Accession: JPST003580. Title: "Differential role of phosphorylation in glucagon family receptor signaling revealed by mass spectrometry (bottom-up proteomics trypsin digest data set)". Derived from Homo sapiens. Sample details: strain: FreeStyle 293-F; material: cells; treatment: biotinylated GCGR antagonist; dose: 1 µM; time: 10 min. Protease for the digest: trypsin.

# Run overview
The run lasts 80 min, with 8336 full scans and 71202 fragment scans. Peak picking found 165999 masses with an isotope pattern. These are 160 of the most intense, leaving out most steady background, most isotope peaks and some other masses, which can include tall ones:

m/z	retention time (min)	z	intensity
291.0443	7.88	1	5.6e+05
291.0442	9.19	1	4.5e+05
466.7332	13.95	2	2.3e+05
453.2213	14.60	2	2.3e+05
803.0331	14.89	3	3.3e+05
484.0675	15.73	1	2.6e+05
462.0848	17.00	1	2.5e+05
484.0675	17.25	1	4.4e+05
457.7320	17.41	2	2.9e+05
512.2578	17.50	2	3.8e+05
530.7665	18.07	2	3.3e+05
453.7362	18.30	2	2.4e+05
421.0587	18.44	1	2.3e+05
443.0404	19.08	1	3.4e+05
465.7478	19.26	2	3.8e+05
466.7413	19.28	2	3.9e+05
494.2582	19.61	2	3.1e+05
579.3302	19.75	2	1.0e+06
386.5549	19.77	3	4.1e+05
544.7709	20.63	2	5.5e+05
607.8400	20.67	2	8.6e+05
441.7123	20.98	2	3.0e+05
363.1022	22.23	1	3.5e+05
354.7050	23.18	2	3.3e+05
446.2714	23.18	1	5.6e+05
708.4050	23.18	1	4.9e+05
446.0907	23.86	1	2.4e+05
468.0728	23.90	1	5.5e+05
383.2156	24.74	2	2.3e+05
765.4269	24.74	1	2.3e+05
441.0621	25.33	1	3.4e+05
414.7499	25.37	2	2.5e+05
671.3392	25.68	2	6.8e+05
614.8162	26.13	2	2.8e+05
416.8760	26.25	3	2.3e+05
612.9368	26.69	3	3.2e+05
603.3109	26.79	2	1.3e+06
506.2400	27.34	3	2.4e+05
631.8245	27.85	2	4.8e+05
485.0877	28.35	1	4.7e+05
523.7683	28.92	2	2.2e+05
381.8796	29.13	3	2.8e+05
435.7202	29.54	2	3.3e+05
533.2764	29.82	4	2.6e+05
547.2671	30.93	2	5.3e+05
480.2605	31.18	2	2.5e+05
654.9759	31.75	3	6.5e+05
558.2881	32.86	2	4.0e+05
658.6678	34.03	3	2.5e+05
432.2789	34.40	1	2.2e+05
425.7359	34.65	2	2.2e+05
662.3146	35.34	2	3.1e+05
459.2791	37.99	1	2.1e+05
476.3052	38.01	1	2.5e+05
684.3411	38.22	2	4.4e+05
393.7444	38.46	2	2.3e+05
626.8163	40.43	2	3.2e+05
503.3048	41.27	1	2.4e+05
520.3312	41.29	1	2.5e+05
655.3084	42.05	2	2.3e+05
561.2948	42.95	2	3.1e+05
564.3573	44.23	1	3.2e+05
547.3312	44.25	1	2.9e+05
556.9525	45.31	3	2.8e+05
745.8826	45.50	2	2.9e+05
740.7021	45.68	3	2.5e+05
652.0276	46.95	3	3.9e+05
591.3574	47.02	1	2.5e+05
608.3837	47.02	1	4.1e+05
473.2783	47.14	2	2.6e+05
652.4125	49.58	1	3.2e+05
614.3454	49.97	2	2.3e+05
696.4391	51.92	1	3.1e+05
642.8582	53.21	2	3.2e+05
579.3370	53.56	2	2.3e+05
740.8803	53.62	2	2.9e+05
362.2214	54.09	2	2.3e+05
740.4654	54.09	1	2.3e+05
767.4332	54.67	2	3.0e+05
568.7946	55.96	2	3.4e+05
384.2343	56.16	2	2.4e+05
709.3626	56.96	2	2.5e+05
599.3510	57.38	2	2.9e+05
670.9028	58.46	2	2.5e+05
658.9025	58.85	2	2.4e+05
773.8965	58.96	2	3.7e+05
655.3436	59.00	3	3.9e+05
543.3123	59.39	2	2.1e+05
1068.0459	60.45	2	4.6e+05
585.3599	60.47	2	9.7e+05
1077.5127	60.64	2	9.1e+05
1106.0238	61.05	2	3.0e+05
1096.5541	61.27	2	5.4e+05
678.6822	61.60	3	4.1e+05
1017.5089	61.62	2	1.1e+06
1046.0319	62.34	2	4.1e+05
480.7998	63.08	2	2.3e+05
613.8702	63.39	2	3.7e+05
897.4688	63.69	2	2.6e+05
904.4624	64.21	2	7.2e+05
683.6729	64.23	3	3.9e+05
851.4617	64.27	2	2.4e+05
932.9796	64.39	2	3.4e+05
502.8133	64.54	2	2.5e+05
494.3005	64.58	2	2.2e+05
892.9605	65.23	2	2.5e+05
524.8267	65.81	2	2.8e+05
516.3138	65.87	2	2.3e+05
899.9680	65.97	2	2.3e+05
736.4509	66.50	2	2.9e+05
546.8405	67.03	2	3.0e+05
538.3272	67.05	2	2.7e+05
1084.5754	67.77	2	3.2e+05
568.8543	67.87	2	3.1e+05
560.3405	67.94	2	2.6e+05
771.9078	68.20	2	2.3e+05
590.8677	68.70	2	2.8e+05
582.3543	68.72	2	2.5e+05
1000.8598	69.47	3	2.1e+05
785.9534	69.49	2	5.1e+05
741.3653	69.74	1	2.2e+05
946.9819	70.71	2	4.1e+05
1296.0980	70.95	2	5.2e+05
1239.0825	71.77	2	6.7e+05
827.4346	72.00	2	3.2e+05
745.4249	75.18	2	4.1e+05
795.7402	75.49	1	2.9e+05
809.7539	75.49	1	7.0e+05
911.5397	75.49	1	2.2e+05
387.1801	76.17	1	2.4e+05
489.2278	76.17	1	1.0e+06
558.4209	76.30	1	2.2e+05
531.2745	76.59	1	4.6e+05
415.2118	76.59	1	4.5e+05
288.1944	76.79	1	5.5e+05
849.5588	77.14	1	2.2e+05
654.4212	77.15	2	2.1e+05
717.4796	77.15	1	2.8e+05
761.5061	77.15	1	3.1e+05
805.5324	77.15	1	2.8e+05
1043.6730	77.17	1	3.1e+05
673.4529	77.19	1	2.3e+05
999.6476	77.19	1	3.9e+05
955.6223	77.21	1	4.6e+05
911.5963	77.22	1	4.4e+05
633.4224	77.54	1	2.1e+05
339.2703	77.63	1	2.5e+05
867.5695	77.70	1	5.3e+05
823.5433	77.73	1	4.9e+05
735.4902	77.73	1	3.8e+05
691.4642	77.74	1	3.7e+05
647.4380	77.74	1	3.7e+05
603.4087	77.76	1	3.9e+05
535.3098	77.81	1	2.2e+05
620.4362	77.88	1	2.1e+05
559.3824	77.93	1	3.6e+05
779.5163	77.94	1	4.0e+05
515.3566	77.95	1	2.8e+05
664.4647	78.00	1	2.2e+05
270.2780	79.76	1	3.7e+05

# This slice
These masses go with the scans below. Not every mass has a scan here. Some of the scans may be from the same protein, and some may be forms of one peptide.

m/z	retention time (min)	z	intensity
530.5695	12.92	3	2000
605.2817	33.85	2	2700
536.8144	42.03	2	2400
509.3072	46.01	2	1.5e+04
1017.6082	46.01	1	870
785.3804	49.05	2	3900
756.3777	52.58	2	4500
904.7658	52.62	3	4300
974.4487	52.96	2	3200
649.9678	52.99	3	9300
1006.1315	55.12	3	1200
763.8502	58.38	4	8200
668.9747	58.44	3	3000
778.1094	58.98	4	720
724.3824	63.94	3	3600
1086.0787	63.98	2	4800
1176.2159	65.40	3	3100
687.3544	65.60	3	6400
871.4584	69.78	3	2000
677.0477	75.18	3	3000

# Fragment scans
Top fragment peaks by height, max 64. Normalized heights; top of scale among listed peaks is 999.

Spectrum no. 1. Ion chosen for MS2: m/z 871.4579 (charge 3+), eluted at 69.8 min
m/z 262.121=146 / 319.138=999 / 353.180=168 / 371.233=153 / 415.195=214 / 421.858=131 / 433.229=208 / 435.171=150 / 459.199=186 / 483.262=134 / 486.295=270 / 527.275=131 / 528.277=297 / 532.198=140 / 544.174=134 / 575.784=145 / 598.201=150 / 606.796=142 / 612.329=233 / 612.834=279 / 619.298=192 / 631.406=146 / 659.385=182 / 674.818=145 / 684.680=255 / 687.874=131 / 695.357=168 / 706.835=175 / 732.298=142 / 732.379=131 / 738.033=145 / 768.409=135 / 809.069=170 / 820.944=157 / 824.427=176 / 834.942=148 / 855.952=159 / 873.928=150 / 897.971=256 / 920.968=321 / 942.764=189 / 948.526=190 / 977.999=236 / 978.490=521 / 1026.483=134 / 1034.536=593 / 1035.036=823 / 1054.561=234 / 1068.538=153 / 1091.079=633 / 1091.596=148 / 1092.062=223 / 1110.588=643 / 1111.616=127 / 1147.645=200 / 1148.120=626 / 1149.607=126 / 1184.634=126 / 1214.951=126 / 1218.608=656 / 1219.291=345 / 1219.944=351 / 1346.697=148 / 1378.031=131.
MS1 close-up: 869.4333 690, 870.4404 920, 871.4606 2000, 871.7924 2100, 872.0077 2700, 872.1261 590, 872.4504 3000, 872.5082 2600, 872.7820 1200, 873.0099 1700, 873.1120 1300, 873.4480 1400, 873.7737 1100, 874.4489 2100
Peak assignments:
y9^2 527.275
y10 1110.588
y11^2 612.329
y17^2 920.968
y18^2 977.999
y19^2 1034.536
y20^2 1091.079
b3 319.138
y3-H2O 371.233
b4-NH3 415.195
b5-NH3 528.277
y11^2+i 612.834
y19^2+i 1035.036
Possible sequences:
1. NGFLLLNDSNTTVLGGEVEHLIEK (confidence 90%)
Source protein: Tudor domain-containing protein 3 (TDRD3, Q9H7E2)

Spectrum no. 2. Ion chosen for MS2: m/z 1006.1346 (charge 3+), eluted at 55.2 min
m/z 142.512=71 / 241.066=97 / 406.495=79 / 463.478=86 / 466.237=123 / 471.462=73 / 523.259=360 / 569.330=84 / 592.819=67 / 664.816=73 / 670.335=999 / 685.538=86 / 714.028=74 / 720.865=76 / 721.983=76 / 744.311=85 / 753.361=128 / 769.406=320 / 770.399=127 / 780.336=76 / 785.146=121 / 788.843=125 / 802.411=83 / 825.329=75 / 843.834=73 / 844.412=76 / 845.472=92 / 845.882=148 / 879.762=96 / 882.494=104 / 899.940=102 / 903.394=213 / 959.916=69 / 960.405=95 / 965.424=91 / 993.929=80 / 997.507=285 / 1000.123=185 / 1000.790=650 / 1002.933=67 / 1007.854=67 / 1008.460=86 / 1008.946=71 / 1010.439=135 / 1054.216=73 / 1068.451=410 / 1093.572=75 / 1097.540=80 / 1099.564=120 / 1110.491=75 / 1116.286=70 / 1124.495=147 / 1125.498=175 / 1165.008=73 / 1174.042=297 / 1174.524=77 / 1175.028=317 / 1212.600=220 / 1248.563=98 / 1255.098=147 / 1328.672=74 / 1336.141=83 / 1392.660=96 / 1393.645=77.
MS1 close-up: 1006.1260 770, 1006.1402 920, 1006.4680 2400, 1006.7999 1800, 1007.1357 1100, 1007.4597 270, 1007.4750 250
Peak assignments:
y3 466.237
y4 523.259
y5 670.335
y6 769.406
y7 882.494
y8 997.507
y10 1212.600
y12^2 720.865
y26^2 1392.660
b16^2 788.843
b19^2 959.916
b20^2 1010.439
b22^2 1124.495
b23^2 1174.042
b15-H2O^2 744.311
b16-NH3^2 780.336
b23-H2O^2 1165.008
prec-H2O^3 1000.123
Possible sequences:
1. MTNYGEEGTHVGSAAALDNTDLVFGQYR (confidence 90%)
Source protein: 2-oxoisovalerate dehydrogenase subunit alpha, mitochondrial (BCKDHA, P12694)

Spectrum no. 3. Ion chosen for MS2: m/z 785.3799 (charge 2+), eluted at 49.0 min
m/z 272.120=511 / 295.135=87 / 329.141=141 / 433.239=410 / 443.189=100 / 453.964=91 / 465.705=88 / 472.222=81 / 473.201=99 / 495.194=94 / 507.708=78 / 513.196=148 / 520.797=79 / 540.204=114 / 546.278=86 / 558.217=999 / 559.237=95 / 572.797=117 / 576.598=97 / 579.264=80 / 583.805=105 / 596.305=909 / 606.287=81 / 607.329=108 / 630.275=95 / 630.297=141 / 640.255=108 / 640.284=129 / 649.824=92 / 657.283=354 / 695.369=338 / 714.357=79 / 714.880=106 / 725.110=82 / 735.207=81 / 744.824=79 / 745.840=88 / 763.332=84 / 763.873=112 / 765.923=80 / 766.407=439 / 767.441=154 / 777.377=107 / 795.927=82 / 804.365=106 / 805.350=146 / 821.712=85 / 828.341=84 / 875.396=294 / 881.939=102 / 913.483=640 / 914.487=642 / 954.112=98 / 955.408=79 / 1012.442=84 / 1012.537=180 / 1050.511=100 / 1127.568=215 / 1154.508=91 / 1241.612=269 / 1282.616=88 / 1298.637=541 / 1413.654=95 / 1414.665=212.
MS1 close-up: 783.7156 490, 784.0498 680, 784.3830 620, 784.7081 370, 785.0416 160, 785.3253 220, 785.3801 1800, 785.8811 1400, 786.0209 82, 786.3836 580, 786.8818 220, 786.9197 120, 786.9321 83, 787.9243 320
Peak assignments:
y4 433.239
y5 596.305
y6 695.369
y7 766.407
y8 913.483
y9 1012.537
y10 1127.568
y11 1241.612
y12 1298.637
y12^2 649.824
y13 1413.654
b2 272.120
b3 329.141
b4 443.189
b5 558.217
b6 657.283
b7 804.365
b8 875.396
b5-H2O 540.204
b6-NH3 640.255
y8+i 914.487
Possible sequences:
1. (cam)-VDGNDVFAVYNATK (confidence 90%)
Source protein: 2-oxoisovalerate dehydrogenase subunit alpha, mitochondrial (BCKDHA, P12694)

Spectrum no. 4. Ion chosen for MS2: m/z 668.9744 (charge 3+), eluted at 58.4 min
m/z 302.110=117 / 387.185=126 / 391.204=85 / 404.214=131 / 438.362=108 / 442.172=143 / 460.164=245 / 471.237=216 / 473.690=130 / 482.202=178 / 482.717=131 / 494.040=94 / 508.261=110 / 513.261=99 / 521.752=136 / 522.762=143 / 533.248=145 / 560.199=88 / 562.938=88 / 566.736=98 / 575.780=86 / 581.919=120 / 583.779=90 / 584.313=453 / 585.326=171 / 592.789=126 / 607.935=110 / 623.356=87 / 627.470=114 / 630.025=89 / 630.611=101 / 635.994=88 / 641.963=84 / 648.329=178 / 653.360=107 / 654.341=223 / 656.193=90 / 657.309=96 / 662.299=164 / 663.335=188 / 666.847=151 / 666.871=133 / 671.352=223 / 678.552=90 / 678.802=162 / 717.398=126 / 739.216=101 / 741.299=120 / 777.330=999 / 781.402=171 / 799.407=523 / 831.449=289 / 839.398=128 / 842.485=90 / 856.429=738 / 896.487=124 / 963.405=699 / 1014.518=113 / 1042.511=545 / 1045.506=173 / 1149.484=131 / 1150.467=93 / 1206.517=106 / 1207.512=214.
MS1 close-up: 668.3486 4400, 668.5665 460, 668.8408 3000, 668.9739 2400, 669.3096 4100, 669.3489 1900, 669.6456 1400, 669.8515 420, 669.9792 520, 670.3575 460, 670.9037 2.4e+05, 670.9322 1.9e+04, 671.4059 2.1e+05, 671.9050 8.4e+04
Peak assignments:
y3 404.214
y4 533.248
y5 662.299
y6 777.330
y7 963.405
y7^2 482.202
y8 1149.484
y9 1206.517
b3 471.237
b4 584.313
b5 671.352
b6 799.407
b7 856.429
b8 1042.511
b8^2 521.752
y3-NH3 387.185
y7-NH3^2 473.690
y8-NH3^2 566.736
b6-H2O 781.402
b6-H2O^2 391.204
b7-NH3 839.398
a8 1014.518
internal WDEE 560.199
Possible sequences:
1. (cam)-HYLLSQGWWDEEQEK (confidence 45%)
2. H(cam)YLLSQGWWDEEQEK (confidence 20%)
Too few site-determining ions to place the modification firmly.
Source protein: 2-oxoisovalerate dehydrogenase subunit alpha, mitochondrial (BCKDHA, P12694), if the peptide is right

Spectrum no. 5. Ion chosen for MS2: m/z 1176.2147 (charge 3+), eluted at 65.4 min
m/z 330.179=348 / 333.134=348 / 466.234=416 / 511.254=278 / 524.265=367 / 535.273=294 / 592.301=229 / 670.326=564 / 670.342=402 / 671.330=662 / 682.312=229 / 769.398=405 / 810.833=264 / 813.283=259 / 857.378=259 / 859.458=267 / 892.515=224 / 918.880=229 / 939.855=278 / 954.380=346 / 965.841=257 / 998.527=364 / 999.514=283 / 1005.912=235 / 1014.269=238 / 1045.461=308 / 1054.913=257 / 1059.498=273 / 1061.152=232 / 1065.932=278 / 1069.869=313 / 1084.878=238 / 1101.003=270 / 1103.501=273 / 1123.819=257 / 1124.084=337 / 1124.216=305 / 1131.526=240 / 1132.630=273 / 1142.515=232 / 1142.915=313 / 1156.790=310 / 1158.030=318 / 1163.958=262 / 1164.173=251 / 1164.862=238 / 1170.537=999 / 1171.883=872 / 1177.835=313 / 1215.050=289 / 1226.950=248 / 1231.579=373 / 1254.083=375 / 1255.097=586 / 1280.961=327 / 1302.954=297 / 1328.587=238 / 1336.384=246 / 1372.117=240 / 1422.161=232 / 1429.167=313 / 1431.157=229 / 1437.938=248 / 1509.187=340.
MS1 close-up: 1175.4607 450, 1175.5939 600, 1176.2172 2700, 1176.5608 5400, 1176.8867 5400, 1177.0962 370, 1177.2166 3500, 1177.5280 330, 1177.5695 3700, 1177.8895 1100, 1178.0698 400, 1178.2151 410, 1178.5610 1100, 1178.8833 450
Against scan 2, this peptide measures about 510.24 Da heavier. Shared peaks include scan 2's y3, y5 and y6. Moved by the same mass, divided by the ion's charge: scan 2's b19^2 to 1215.050 (b23^2 here), b23^2 to 1429.167 (b27^2 here).
Peak assignments:
y3 466.234
y5 670.326
y6 769.398
y24^2 1254.083
b4 511.254
b7 857.378
b22^2 1158.030
b23^2 1215.050
b27^2 1429.167
y20-NH3^2 1059.498
b3-H2O 330.179
prec-NH3^3 1170.537
Possible sequences:
1. ISFYMTNYGEEGTHVGSAAALDNTDLVFGQYR (confidence 90%)
Source protein: 2-oxoisovalerate dehydrogenase subunit alpha, mitochondrial (BCKDHA, P12694)

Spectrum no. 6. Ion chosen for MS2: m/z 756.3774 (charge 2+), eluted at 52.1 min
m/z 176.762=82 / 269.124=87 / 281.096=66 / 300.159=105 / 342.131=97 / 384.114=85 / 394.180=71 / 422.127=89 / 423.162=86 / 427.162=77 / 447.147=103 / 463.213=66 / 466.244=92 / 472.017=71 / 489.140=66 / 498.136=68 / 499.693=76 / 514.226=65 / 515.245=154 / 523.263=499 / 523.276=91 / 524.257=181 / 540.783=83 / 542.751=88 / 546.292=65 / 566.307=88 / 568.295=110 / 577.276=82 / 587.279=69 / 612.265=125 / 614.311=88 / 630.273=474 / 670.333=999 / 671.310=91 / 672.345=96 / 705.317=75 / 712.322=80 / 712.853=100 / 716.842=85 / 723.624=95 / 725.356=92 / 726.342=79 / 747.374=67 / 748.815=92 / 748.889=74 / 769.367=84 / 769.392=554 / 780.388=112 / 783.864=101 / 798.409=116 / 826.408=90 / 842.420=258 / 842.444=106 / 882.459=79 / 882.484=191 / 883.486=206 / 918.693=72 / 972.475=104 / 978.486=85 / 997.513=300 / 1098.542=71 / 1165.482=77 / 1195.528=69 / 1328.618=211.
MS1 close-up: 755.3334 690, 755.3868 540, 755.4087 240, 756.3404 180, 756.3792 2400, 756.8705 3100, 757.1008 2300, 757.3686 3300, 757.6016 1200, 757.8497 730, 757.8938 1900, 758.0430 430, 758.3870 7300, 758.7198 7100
Compared with scan 2, this peptide measures about 1504.64 Da lighter. Recurring here: scan 2's y3, y4, y5, y6, y7 and y8.
Peak assignments:
y3 466.244
y4 523.263
y5 670.333
y6 769.392
y7 882.484
y8 997.513
y9 1098.542
b3 300.159
b5 515.245
b6 630.273
b8 842.420
y9-H2O^2 540.783
b6-H2O 612.265
b7-H2O 725.356
b7-NH3 726.342
b9-NH3 972.475
prec-H2O^2 747.374
y7+i 883.486
Possible sequences:
1. ALDNTDLVFGQYR (confidence 99%)
Source protein: 2-oxoisovalerate dehydrogenase subunit alpha, mitochondrial (BCKDHA, P12694)

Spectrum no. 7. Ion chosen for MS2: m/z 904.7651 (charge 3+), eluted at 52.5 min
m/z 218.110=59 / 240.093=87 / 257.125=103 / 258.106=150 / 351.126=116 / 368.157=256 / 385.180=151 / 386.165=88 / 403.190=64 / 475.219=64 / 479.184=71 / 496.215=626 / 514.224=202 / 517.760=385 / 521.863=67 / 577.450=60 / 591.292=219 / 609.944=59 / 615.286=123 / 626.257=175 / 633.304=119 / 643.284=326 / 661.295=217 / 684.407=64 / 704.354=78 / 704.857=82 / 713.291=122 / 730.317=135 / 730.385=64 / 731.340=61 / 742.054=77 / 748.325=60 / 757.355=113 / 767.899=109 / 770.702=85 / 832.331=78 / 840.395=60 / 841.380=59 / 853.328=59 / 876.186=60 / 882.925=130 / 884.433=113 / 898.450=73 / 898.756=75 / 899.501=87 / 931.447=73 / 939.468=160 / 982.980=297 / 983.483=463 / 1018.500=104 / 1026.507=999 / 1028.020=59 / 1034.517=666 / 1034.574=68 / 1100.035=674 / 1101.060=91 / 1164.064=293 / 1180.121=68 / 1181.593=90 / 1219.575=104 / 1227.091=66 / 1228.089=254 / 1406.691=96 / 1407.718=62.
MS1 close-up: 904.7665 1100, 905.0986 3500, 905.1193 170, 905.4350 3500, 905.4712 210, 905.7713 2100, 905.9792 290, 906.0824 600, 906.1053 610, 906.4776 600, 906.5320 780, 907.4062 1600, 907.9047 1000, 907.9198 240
Peak assignments:
y10 1034.517
y10^2 517.760
y11 1181.593
y11^2 591.292
y13 1406.691
y14^2 767.899
y16^2 882.925
y17^2 939.468
y18^2 982.980
y19^2 1026.507
y20^2 1100.035
y21^2 1164.064
y22^2 1228.089
b2 258.106
b3 386.165
b4 514.224
b5 661.295
b6 748.325
y6-H2O 704.354
y22-NH3^2 1219.575
b2-H2O 240.093
b3-H2O 368.157
b4-H2O 496.215
b5-H2O 643.284
b6-H2O 730.317
b13-H2O^2 757.355
prec-H2O^3 898.756
internal QQ 257.125
internal QQQ 385.180
y18^2+i 983.483
Possible sequences:
1. Q(deam)QQQFSSLDDKPQFPGASAEFIDK (confidence 90%)
Source protein: 2-oxoisovalerate dehydrogenase subunit alpha, mitochondrial (BCKDHA, P12694)

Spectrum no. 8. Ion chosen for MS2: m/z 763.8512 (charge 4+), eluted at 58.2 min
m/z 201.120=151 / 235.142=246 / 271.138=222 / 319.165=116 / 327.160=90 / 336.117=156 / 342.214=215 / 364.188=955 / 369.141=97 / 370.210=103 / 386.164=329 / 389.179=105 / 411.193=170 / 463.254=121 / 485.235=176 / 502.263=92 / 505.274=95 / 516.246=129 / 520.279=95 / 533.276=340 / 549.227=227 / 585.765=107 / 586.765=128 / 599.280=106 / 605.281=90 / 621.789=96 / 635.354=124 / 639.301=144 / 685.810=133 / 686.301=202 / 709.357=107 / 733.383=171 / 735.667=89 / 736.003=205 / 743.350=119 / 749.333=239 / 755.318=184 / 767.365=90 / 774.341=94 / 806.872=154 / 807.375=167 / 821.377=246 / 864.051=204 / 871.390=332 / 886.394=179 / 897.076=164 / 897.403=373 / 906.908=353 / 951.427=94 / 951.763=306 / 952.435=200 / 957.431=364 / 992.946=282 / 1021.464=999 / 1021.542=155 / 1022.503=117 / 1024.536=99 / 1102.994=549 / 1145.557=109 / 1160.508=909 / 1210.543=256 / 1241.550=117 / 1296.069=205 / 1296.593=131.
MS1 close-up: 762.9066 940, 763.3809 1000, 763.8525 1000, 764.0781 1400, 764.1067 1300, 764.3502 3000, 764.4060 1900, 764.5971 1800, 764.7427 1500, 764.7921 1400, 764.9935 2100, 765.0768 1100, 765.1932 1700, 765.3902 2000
Peak assignments:
y7 749.333
y8 886.394
y10^2 585.765
y11 1241.550
y12^2 685.810
y14^2 806.872
y15^2 871.390
y16^2 906.908
y17^2 957.431
y18^2 992.946
y19^2 1021.464
y20^2 1102.994
y20^3 735.667
y21^2 1160.508
y24^3 864.051
y25^3 897.076
y26^3 951.427
b2 201.120
b3 364.188
b4 463.254
b5 520.279
b7 733.383
b5-H2O 502.263
internal DYG 336.117
internal VGNV 370.210
internal GNVD 386.164
y20^3+i 736.003
y14^2+i 807.375
y25^3+i 897.403
y26^3+i 951.763
Possible sequences:
1. SIYVGNVDYGATAEELEAHFHGC(cam)GSVNR (confidence 99%)
Source protein: Polyadenylate-binding protein 2 (PABPN1, Q86U42) (or a close relative)

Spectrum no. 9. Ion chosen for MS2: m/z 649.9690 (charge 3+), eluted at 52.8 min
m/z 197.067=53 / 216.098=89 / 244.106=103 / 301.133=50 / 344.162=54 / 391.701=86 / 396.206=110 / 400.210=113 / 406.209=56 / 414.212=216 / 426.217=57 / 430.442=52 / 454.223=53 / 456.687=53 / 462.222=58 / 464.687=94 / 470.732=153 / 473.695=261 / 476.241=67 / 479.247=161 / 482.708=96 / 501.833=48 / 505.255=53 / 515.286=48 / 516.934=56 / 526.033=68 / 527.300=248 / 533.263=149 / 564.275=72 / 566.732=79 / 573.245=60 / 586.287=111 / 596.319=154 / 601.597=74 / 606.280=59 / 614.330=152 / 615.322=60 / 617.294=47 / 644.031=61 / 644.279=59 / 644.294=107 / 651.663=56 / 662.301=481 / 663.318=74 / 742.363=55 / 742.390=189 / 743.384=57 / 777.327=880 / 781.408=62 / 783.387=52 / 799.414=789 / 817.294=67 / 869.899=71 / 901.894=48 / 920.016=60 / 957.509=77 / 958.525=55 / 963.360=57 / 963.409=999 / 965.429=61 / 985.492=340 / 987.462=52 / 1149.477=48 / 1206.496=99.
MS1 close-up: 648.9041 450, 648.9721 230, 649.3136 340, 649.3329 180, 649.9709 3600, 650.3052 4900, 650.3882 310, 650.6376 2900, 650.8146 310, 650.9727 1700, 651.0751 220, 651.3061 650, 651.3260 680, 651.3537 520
Peak assignments:
y4 533.263
y5 662.301
y6 777.327
y7 963.409
y8 1149.477
y9 1206.496
b2 301.133
b3 414.212
b4 527.300
b5 614.330
b6 742.390
b7 799.414
b7^2 400.210
b8 985.492
b9^2 586.287
y7-NH3^2 473.695
y8-NH3^2 566.732
b3-H2O 396.206
b5-H2O 596.319
b7-H2O 781.408
b7-NH3^2 391.701
prec-NH3^3 644.294
internal SQ 216.098
Possible sequences:
1. HYLLSQGWWDEEQEK (confidence 99%)
Source protein: 2-oxoisovalerate dehydrogenase subunit alpha, mitochondrial (BCKDHA, P12694)

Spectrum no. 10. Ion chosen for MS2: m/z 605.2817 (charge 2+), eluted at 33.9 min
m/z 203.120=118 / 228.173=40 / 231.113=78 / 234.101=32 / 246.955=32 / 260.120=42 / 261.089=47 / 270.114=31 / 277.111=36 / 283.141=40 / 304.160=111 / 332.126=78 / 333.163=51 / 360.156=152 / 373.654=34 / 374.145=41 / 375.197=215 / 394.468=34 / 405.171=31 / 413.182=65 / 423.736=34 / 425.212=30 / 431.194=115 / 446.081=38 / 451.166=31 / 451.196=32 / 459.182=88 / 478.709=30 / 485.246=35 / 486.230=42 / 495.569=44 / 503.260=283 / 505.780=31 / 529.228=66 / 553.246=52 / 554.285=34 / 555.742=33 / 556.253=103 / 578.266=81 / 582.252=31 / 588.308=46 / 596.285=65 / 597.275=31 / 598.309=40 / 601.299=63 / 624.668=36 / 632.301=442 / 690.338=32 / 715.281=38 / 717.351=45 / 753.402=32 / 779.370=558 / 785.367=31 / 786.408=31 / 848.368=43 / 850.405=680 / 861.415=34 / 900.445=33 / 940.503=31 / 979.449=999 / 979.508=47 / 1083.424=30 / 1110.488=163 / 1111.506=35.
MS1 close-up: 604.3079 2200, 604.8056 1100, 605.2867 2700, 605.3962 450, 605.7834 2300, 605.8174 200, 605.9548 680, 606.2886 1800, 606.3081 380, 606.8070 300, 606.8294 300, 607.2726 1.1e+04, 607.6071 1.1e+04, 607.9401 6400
Peak assignments:
y2 304.160
y3 375.197
y4 503.260
y5 632.301
y6 779.370
y7 850.405
y8 979.449
y9 1110.488
y9^2 555.742
b2 231.113
b3 360.156
b4 431.194
b5 578.266
y4-H2O 485.246
y4-NH3 486.230
b4-H2O 413.182
a2 203.120
prec-H2O^2 596.285
internal ME 261.089
internal MEA 332.126
Possible sequences:
1. VMEAFEQAER (confidence 99%)
Source protein: 2-oxoisovalerate dehydrogenase subunit alpha, mitochondrial (BCKDHA, P12694)

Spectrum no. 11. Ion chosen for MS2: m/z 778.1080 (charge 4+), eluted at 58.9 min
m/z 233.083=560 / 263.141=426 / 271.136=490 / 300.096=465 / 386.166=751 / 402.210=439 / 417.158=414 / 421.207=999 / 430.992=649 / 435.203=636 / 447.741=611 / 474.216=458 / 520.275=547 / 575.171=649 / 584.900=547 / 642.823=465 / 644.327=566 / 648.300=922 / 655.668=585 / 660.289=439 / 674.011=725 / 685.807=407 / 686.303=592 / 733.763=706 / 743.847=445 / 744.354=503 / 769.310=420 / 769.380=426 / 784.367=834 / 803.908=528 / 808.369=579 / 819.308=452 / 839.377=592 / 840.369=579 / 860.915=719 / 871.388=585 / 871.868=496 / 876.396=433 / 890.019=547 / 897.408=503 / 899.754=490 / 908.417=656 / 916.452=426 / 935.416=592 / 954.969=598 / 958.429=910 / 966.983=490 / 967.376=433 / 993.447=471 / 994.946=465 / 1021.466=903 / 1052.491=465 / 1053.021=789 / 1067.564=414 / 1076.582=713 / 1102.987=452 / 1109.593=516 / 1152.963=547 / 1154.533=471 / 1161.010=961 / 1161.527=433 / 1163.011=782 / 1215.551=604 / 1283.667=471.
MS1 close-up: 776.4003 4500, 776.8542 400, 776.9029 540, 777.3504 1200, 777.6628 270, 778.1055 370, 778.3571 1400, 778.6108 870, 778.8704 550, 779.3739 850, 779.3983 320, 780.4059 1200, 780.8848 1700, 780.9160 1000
Peak assignments:
y12^2 685.807
y15^2 871.388
y19^2 1021.466
y20^2 1102.987
b3 421.207
b4 520.275
y12^2+i 686.303
Possible sequences:
1. (cam)-SIYVGNVDYGATAEELEAHFHGC(cam)GSVNR (confidence 40%)
Source protein: Polyadenylate-binding protein 2 (PABPN1, Q86U42) (or a close relative), if the peptide is right

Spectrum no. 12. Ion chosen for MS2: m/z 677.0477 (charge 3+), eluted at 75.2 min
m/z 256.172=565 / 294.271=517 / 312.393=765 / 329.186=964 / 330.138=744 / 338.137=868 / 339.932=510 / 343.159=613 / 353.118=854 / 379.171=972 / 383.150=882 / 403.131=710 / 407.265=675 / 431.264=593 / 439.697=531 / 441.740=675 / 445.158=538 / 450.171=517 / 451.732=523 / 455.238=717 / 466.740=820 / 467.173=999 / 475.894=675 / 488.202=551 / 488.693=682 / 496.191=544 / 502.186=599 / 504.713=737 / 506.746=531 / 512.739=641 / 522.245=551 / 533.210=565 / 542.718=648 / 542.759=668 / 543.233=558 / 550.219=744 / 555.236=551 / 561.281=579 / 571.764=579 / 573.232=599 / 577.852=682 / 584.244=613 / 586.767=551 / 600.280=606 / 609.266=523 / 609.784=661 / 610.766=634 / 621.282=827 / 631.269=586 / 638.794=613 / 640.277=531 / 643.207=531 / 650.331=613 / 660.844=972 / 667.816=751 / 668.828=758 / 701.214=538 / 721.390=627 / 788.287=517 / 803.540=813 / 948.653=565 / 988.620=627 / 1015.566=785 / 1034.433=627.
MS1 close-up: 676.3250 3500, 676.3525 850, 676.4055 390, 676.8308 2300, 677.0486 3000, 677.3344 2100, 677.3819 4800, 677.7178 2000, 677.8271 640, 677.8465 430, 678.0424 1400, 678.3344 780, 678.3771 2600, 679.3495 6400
Peak assignments: no ion series assigned
Possible sequences: not identified

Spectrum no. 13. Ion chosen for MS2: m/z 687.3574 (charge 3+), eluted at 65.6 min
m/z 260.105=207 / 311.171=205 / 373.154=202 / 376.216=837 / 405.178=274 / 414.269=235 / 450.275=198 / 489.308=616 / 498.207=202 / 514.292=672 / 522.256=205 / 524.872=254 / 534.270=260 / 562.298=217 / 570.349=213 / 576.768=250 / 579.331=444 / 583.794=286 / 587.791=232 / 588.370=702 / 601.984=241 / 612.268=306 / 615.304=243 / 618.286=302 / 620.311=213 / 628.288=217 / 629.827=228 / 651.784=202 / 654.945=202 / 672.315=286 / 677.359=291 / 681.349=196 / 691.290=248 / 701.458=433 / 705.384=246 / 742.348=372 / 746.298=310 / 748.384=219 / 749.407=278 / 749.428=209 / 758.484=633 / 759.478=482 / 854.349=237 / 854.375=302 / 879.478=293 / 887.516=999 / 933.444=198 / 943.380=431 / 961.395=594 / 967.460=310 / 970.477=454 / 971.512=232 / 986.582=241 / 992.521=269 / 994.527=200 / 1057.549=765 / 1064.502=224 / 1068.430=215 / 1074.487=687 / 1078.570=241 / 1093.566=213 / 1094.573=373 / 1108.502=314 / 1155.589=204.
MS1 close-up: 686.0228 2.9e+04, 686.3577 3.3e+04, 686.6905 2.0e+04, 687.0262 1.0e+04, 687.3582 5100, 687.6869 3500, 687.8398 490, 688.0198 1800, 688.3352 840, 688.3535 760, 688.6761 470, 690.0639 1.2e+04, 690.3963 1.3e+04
Peak assignments:
y3 376.216
y4 489.308
y5 588.370
y6 701.458
y7 758.484
y8 887.516
y9 986.582
b7 672.315
b9 961.395
b10 1074.487
b4-H2O 311.171
b9-H2O 943.380
prec-H2O^3 681.349
Possible sequences:
1. LGGTIDDC(cam)ELVEGLVLTQK (confidence 99%)
Source protein: T-complex protein 1 subunit delta (CCT4, P50991)

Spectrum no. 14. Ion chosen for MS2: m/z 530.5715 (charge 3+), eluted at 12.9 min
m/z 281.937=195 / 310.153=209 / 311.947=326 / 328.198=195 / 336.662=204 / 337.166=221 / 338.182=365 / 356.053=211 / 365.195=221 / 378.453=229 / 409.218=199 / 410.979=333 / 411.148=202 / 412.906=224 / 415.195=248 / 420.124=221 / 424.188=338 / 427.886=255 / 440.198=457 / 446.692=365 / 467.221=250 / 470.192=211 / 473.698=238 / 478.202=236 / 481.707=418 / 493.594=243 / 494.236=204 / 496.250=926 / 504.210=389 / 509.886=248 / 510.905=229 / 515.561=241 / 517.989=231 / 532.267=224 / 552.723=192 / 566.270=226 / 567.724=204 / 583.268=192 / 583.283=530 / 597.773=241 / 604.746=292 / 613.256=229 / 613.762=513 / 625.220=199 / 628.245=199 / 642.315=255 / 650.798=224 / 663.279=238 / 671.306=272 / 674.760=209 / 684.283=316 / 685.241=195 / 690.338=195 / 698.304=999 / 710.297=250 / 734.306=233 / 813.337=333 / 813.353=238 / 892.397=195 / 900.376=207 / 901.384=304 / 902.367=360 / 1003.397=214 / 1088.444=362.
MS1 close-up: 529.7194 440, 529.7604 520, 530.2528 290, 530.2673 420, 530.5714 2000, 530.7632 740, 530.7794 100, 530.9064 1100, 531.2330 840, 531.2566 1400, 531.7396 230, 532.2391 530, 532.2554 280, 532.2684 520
Peak assignments:
y2 338.182
y3 409.218
y4 496.250
y5 583.283
y6 698.304
y7 813.337
y8 900.376
y10 1088.444
y11^2 613.256
y13^2 710.297
b3 365.195
b6 690.338
b8 892.397
b8^2 446.692
b9^2 504.210
y11-NH3^2 604.746
b6-H2O^2 336.662
Possible sequences:
1. (cam)-IGHHSTSDDSSAYR (confidence 45%)
2. IGH(cam)HSTSDDSSAYR (confidence 20%)
Too few site-determining ions to place the modification firmly.
Source protein: 2-oxoisovalerate dehydrogenase subunit alpha, mitochondrial (BCKDHA, P12694), if the peptide is right

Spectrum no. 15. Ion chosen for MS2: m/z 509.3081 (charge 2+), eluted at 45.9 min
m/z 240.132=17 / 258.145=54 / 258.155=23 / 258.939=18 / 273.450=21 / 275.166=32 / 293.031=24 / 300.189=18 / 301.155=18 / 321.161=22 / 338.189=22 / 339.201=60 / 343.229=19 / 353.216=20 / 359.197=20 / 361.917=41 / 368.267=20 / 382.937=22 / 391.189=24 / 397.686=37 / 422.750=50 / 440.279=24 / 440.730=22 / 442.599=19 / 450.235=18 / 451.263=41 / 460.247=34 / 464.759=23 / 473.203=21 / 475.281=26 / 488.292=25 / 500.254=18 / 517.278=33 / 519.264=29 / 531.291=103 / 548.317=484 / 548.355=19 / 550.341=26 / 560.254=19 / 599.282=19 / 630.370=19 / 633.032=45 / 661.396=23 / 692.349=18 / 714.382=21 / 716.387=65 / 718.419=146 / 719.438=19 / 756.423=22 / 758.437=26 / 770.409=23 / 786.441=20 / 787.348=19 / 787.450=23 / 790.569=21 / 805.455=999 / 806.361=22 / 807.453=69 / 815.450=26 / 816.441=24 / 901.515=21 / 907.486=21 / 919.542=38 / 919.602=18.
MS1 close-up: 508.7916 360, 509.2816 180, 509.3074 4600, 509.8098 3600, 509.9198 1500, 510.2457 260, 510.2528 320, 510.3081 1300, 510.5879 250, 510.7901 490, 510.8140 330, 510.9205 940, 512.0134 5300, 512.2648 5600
Peak assignments:
y3 451.263
y4 548.317
y5 661.396
y6 718.419
y7 805.455
b3 300.189
y4-NH3 531.291
y7-H2O 787.450
y8-NH3 901.515
b4-H2O 339.201
internal ISG-H2O 240.132
internal ISG 258.145
Possible sequences:
1. VISGIPIYR (confidence 99%)
Source protein: 2-oxoisovalerate dehydrogenase subunit alpha, mitochondrial (BCKDHA, P12694)

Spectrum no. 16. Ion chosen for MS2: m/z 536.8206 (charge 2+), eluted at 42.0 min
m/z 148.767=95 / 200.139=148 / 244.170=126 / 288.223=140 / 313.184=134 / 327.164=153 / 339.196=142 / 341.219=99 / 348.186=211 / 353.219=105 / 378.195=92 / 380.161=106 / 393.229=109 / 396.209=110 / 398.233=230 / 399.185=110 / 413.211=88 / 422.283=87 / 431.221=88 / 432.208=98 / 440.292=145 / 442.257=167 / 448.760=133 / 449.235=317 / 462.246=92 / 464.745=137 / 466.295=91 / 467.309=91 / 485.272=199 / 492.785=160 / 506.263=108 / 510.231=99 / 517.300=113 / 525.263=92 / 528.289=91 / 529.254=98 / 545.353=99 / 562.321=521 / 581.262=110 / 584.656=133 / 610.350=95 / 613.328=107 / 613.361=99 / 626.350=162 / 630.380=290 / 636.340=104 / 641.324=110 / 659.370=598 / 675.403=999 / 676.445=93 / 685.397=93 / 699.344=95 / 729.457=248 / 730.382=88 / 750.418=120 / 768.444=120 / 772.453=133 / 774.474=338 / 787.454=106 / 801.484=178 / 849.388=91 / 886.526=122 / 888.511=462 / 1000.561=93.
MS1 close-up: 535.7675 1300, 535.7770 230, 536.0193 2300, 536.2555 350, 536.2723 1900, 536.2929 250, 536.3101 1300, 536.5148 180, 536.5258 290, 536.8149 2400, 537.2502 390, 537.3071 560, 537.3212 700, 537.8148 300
Peak assignments:
y3 348.186
y4 449.235
y5 562.321
y6 675.403
y7 774.474
y8 888.511
b4 398.233
y4-H2O 431.221
y4-NH3 432.208
y9-NH3^2 492.785
Possible sequences:
1. ALNVLLTSNK (confidence 99%)
Source protein: Tudor domain-containing protein 3 (TDRD3, Q9H7E2)

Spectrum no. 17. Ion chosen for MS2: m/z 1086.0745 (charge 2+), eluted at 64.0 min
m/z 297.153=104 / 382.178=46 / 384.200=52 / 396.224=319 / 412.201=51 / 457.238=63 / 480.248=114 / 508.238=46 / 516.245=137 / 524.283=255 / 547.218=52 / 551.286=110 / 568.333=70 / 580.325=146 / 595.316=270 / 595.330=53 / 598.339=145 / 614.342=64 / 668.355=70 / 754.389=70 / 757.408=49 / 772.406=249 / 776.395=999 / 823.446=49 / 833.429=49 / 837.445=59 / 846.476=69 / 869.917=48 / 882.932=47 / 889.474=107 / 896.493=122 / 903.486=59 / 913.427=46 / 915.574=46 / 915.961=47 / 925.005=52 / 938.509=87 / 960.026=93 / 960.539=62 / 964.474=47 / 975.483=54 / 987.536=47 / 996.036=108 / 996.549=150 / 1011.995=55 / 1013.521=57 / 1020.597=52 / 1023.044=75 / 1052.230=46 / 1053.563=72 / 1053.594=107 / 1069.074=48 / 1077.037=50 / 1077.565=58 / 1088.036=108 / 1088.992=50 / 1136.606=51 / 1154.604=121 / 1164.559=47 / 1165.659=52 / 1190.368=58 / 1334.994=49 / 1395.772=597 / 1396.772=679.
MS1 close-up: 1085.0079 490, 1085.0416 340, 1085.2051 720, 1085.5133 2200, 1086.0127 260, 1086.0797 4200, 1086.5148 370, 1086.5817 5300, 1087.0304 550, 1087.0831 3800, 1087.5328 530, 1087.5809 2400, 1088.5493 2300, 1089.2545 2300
Peak assignments:
y5 480.248
y6 551.286
y8 776.395
y9 889.474
b3 384.200
b5 598.339
b7 772.406
b10 1053.563
b11 1154.604
b13 1395.772
b16^2 846.476
b19^2 960.026
b5-H2O 580.325
b7-H2O 754.389
b11-H2O 1136.606
b16-H2O^2 837.445
prec-NH3^2 1077.565
internal PQAV 396.224
internal PQAVGA 524.283
b13+i 1396.772
Possible sequences:
1. HFVTISSPLATQIPQAVGAAY (confidence 99%)
Source protein: 2-oxoisovalerate dehydrogenase subunit alpha, mitochondrial (BCKDHA, P12694)

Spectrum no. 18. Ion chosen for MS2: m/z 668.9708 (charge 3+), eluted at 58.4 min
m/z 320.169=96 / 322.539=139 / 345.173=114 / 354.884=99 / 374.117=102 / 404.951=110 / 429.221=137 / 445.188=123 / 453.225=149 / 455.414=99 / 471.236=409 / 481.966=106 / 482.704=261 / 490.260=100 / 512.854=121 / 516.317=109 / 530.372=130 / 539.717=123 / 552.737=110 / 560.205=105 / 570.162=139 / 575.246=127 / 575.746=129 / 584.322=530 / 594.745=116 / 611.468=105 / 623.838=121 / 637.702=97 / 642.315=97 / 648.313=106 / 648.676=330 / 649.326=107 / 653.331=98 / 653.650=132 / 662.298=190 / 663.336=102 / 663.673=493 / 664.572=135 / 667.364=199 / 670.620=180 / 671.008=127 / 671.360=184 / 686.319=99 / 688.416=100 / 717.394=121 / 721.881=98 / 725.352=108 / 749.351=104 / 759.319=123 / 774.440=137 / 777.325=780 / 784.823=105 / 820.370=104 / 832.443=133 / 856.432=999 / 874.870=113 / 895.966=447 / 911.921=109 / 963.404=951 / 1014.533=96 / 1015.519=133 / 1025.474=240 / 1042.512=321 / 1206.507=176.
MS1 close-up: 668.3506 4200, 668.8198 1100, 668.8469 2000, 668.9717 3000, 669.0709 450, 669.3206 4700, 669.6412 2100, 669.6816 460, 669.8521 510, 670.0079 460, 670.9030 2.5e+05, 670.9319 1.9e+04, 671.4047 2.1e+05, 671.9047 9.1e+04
Relative to scan 9, the neutral mass is about 57.01 Da heavier. Recurring here: that scan's y5, y6, y7 and y9. Moved by the same mass: that scan's b7 to 856.432, b8 to 1042.512.
Peak assignments:
y5 662.298
y6 777.325
y7 963.404
y8^2 575.246
y9 1206.507
b3 471.236
b4 584.322
b5 671.360
b7 856.432
b8 1042.512
y6-H2O 759.319
y9-H2O^2 594.745
b3-H2O 453.225
b8-NH3 1025.474
internal DEE 374.117
y8^2+i 575.746
Possible sequences:
1. (cam)-HYLLSQGWWDEEQEK (confidence 60%)
2. H(cam)YLLSQGWWDEEQEK (confidence 10%)
Too few site-determining ions to place the modification firmly.
Source protein: 2-oxoisovalerate dehydrogenase subunit alpha, mitochondrial (BCKDHA, P12694), if the peptide is right

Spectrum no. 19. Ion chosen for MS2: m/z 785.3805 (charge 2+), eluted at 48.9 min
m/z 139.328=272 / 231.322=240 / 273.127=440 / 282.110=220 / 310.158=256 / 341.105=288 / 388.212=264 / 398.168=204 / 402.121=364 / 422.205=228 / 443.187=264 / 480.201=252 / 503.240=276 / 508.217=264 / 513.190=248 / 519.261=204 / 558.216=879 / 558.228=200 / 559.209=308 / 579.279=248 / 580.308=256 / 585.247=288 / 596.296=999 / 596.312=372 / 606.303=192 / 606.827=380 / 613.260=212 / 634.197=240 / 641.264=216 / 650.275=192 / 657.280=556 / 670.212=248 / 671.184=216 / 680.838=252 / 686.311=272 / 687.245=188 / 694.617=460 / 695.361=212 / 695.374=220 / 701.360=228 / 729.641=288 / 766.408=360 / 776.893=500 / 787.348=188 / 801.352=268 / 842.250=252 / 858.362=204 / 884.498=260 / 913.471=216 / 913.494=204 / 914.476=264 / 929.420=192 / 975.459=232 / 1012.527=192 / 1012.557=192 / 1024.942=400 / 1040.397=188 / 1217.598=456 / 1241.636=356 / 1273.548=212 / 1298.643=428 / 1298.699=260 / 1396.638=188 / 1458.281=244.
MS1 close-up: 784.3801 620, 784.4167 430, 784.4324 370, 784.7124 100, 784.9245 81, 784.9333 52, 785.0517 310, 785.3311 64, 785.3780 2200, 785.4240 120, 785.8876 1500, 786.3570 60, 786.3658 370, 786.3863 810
Same precursor as scan 3 and at about the same time. Shared peaks include scan 3's b6, y5, y6, y7, y8, y9, y11 and y12.
Peak assignments:
y5 596.312
y6 695.374
y7 766.408
y8 913.471
y9 1012.557
y11 1241.636
y12 1298.643
b4 443.187
b5 558.216
b6 657.280
y5-NH3 579.279
y13-NH3 1396.638
b8-NH3 858.362
Possible sequences:
1. (cam)-VDGNDVFAVYNATK (confidence 70%)
Source protein: 2-oxoisovalerate dehydrogenase subunit alpha, mitochondrial (BCKDHA, P12694), if the peptide is right

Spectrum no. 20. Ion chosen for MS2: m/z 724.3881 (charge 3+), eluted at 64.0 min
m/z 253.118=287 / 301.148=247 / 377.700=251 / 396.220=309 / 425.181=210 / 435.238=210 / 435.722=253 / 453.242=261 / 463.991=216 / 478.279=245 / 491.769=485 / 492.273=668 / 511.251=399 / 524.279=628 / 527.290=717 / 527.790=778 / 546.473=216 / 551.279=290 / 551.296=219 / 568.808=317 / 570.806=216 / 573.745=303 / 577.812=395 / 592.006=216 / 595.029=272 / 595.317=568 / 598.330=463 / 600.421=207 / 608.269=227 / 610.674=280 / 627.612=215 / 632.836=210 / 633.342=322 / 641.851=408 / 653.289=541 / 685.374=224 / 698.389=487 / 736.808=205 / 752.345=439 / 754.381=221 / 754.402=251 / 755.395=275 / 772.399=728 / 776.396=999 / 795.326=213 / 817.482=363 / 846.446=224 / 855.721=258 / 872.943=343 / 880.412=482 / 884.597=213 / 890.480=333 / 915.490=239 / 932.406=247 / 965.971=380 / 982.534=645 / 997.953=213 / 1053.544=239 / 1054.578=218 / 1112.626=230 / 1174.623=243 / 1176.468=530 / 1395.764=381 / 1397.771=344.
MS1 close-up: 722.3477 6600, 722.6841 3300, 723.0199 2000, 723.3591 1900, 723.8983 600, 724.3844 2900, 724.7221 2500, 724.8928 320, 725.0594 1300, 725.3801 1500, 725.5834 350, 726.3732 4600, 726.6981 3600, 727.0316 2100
Same neutral mass as scan 17, at another charge and at about the same time. Shared peaks include that scan's b5, b7, b13, y6 and y8.
Peak assignments:
y2 253.118
y6 551.279
y8 776.396
b5 598.330
b6 685.374
b7 772.399
b8^2 435.238
b9 982.534
b9^2 491.769
b10^2 527.290
b11^2 577.812
b12^2 641.851
b13 1395.764
b13^2 698.389
b16^2 846.446
b7-H2O 754.381
b7-H2O^2 377.700
b11-H2O^2 568.808
b12-H2O^2 632.836
b12-NH3^2 633.342
b18-H2O^2 915.490
b10^2+i 527.790
Possible sequences:
1. HFVTISSPLATQIPQAVGAAY (confidence 99%)
Source protein: 2-oxoisovalerate dehydrogenase subunit alpha, mitochondrial (BCKDHA, P12694)

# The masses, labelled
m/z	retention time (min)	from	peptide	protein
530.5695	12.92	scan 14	(cam)-IGHHSTSDDSSAYR (only a guess)	BCKDHA, if the peptide is right
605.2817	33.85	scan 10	VMEAFEQAER	BCKDHA
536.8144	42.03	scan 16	ALNVLLTSNK	TDRD3
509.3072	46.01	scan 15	VISGIPIYR	BCKDHA
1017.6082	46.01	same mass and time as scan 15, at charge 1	VISGIPIYR	BCKDHA
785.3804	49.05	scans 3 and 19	(cam)-VDGNDVFAVYNATK	BCKDHA
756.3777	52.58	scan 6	ALDNTDLVFGQYR	BCKDHA
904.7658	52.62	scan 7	Q(deam)QQQFSSLDDKPQFPGASAEFIDK	BCKDHA
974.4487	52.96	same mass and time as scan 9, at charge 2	HYLLSQGWWDEEQEK	BCKDHA
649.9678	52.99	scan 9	HYLLSQGWWDEEQEK	BCKDHA
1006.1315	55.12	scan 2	MTNYGEEGTHVGSAAALDNTDLVFGQYR	BCKDHA
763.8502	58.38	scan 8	SIYVGNVDYGATAEELEAHFHGC(cam)GSVNR	PABPN1 (or a close relative)
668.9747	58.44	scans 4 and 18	(cam)-HYLLSQGWWDEEQEK (uncertain)	BCKDHA, if the peptide is right
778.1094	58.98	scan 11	(cam)-SIYVGNVDYGATAEELEAHFHGC(cam)GSVNR (only a guess)	PABPN1 (or a close relative), if the peptide is right
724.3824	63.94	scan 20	HFVTISSPLATQIPQAVGAAY	BCKDHA
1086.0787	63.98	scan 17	HFVTISSPLATQIPQAVGAAY	BCKDHA
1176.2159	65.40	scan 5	ISFYMTNYGEEGTHVGSAAALDNTDLVFGQYR	BCKDHA
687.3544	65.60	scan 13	LGGTIDDC(cam)ELVEGLVLTQK	CCT4
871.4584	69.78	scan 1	NGFLLLNDSNTTVLGGEVEHLIEK	TDRD3
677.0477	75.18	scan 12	not assigned	-

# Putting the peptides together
- Scans 1 and 16: 2 peptides of Tudor domain-containing protein 3 (TDRD3, Q9H7E2). These scans cover residues 44-67 and 226-235 of its 651 residues.
- Scans 2, 3, 5, 6, 7, 9, 10, 15, 17 and 20: 9 peptides of 2-oxoisovalerate dehydrogenase subunit alpha, mitochondrial (BCKDHA, P12694). These scans cover residues 41-64, 72-80, 128-159, 201-221, 298-311, 366-380 and 390-399 of its 445 residues. Scans 4, 14, 18 and 19 may belong here too.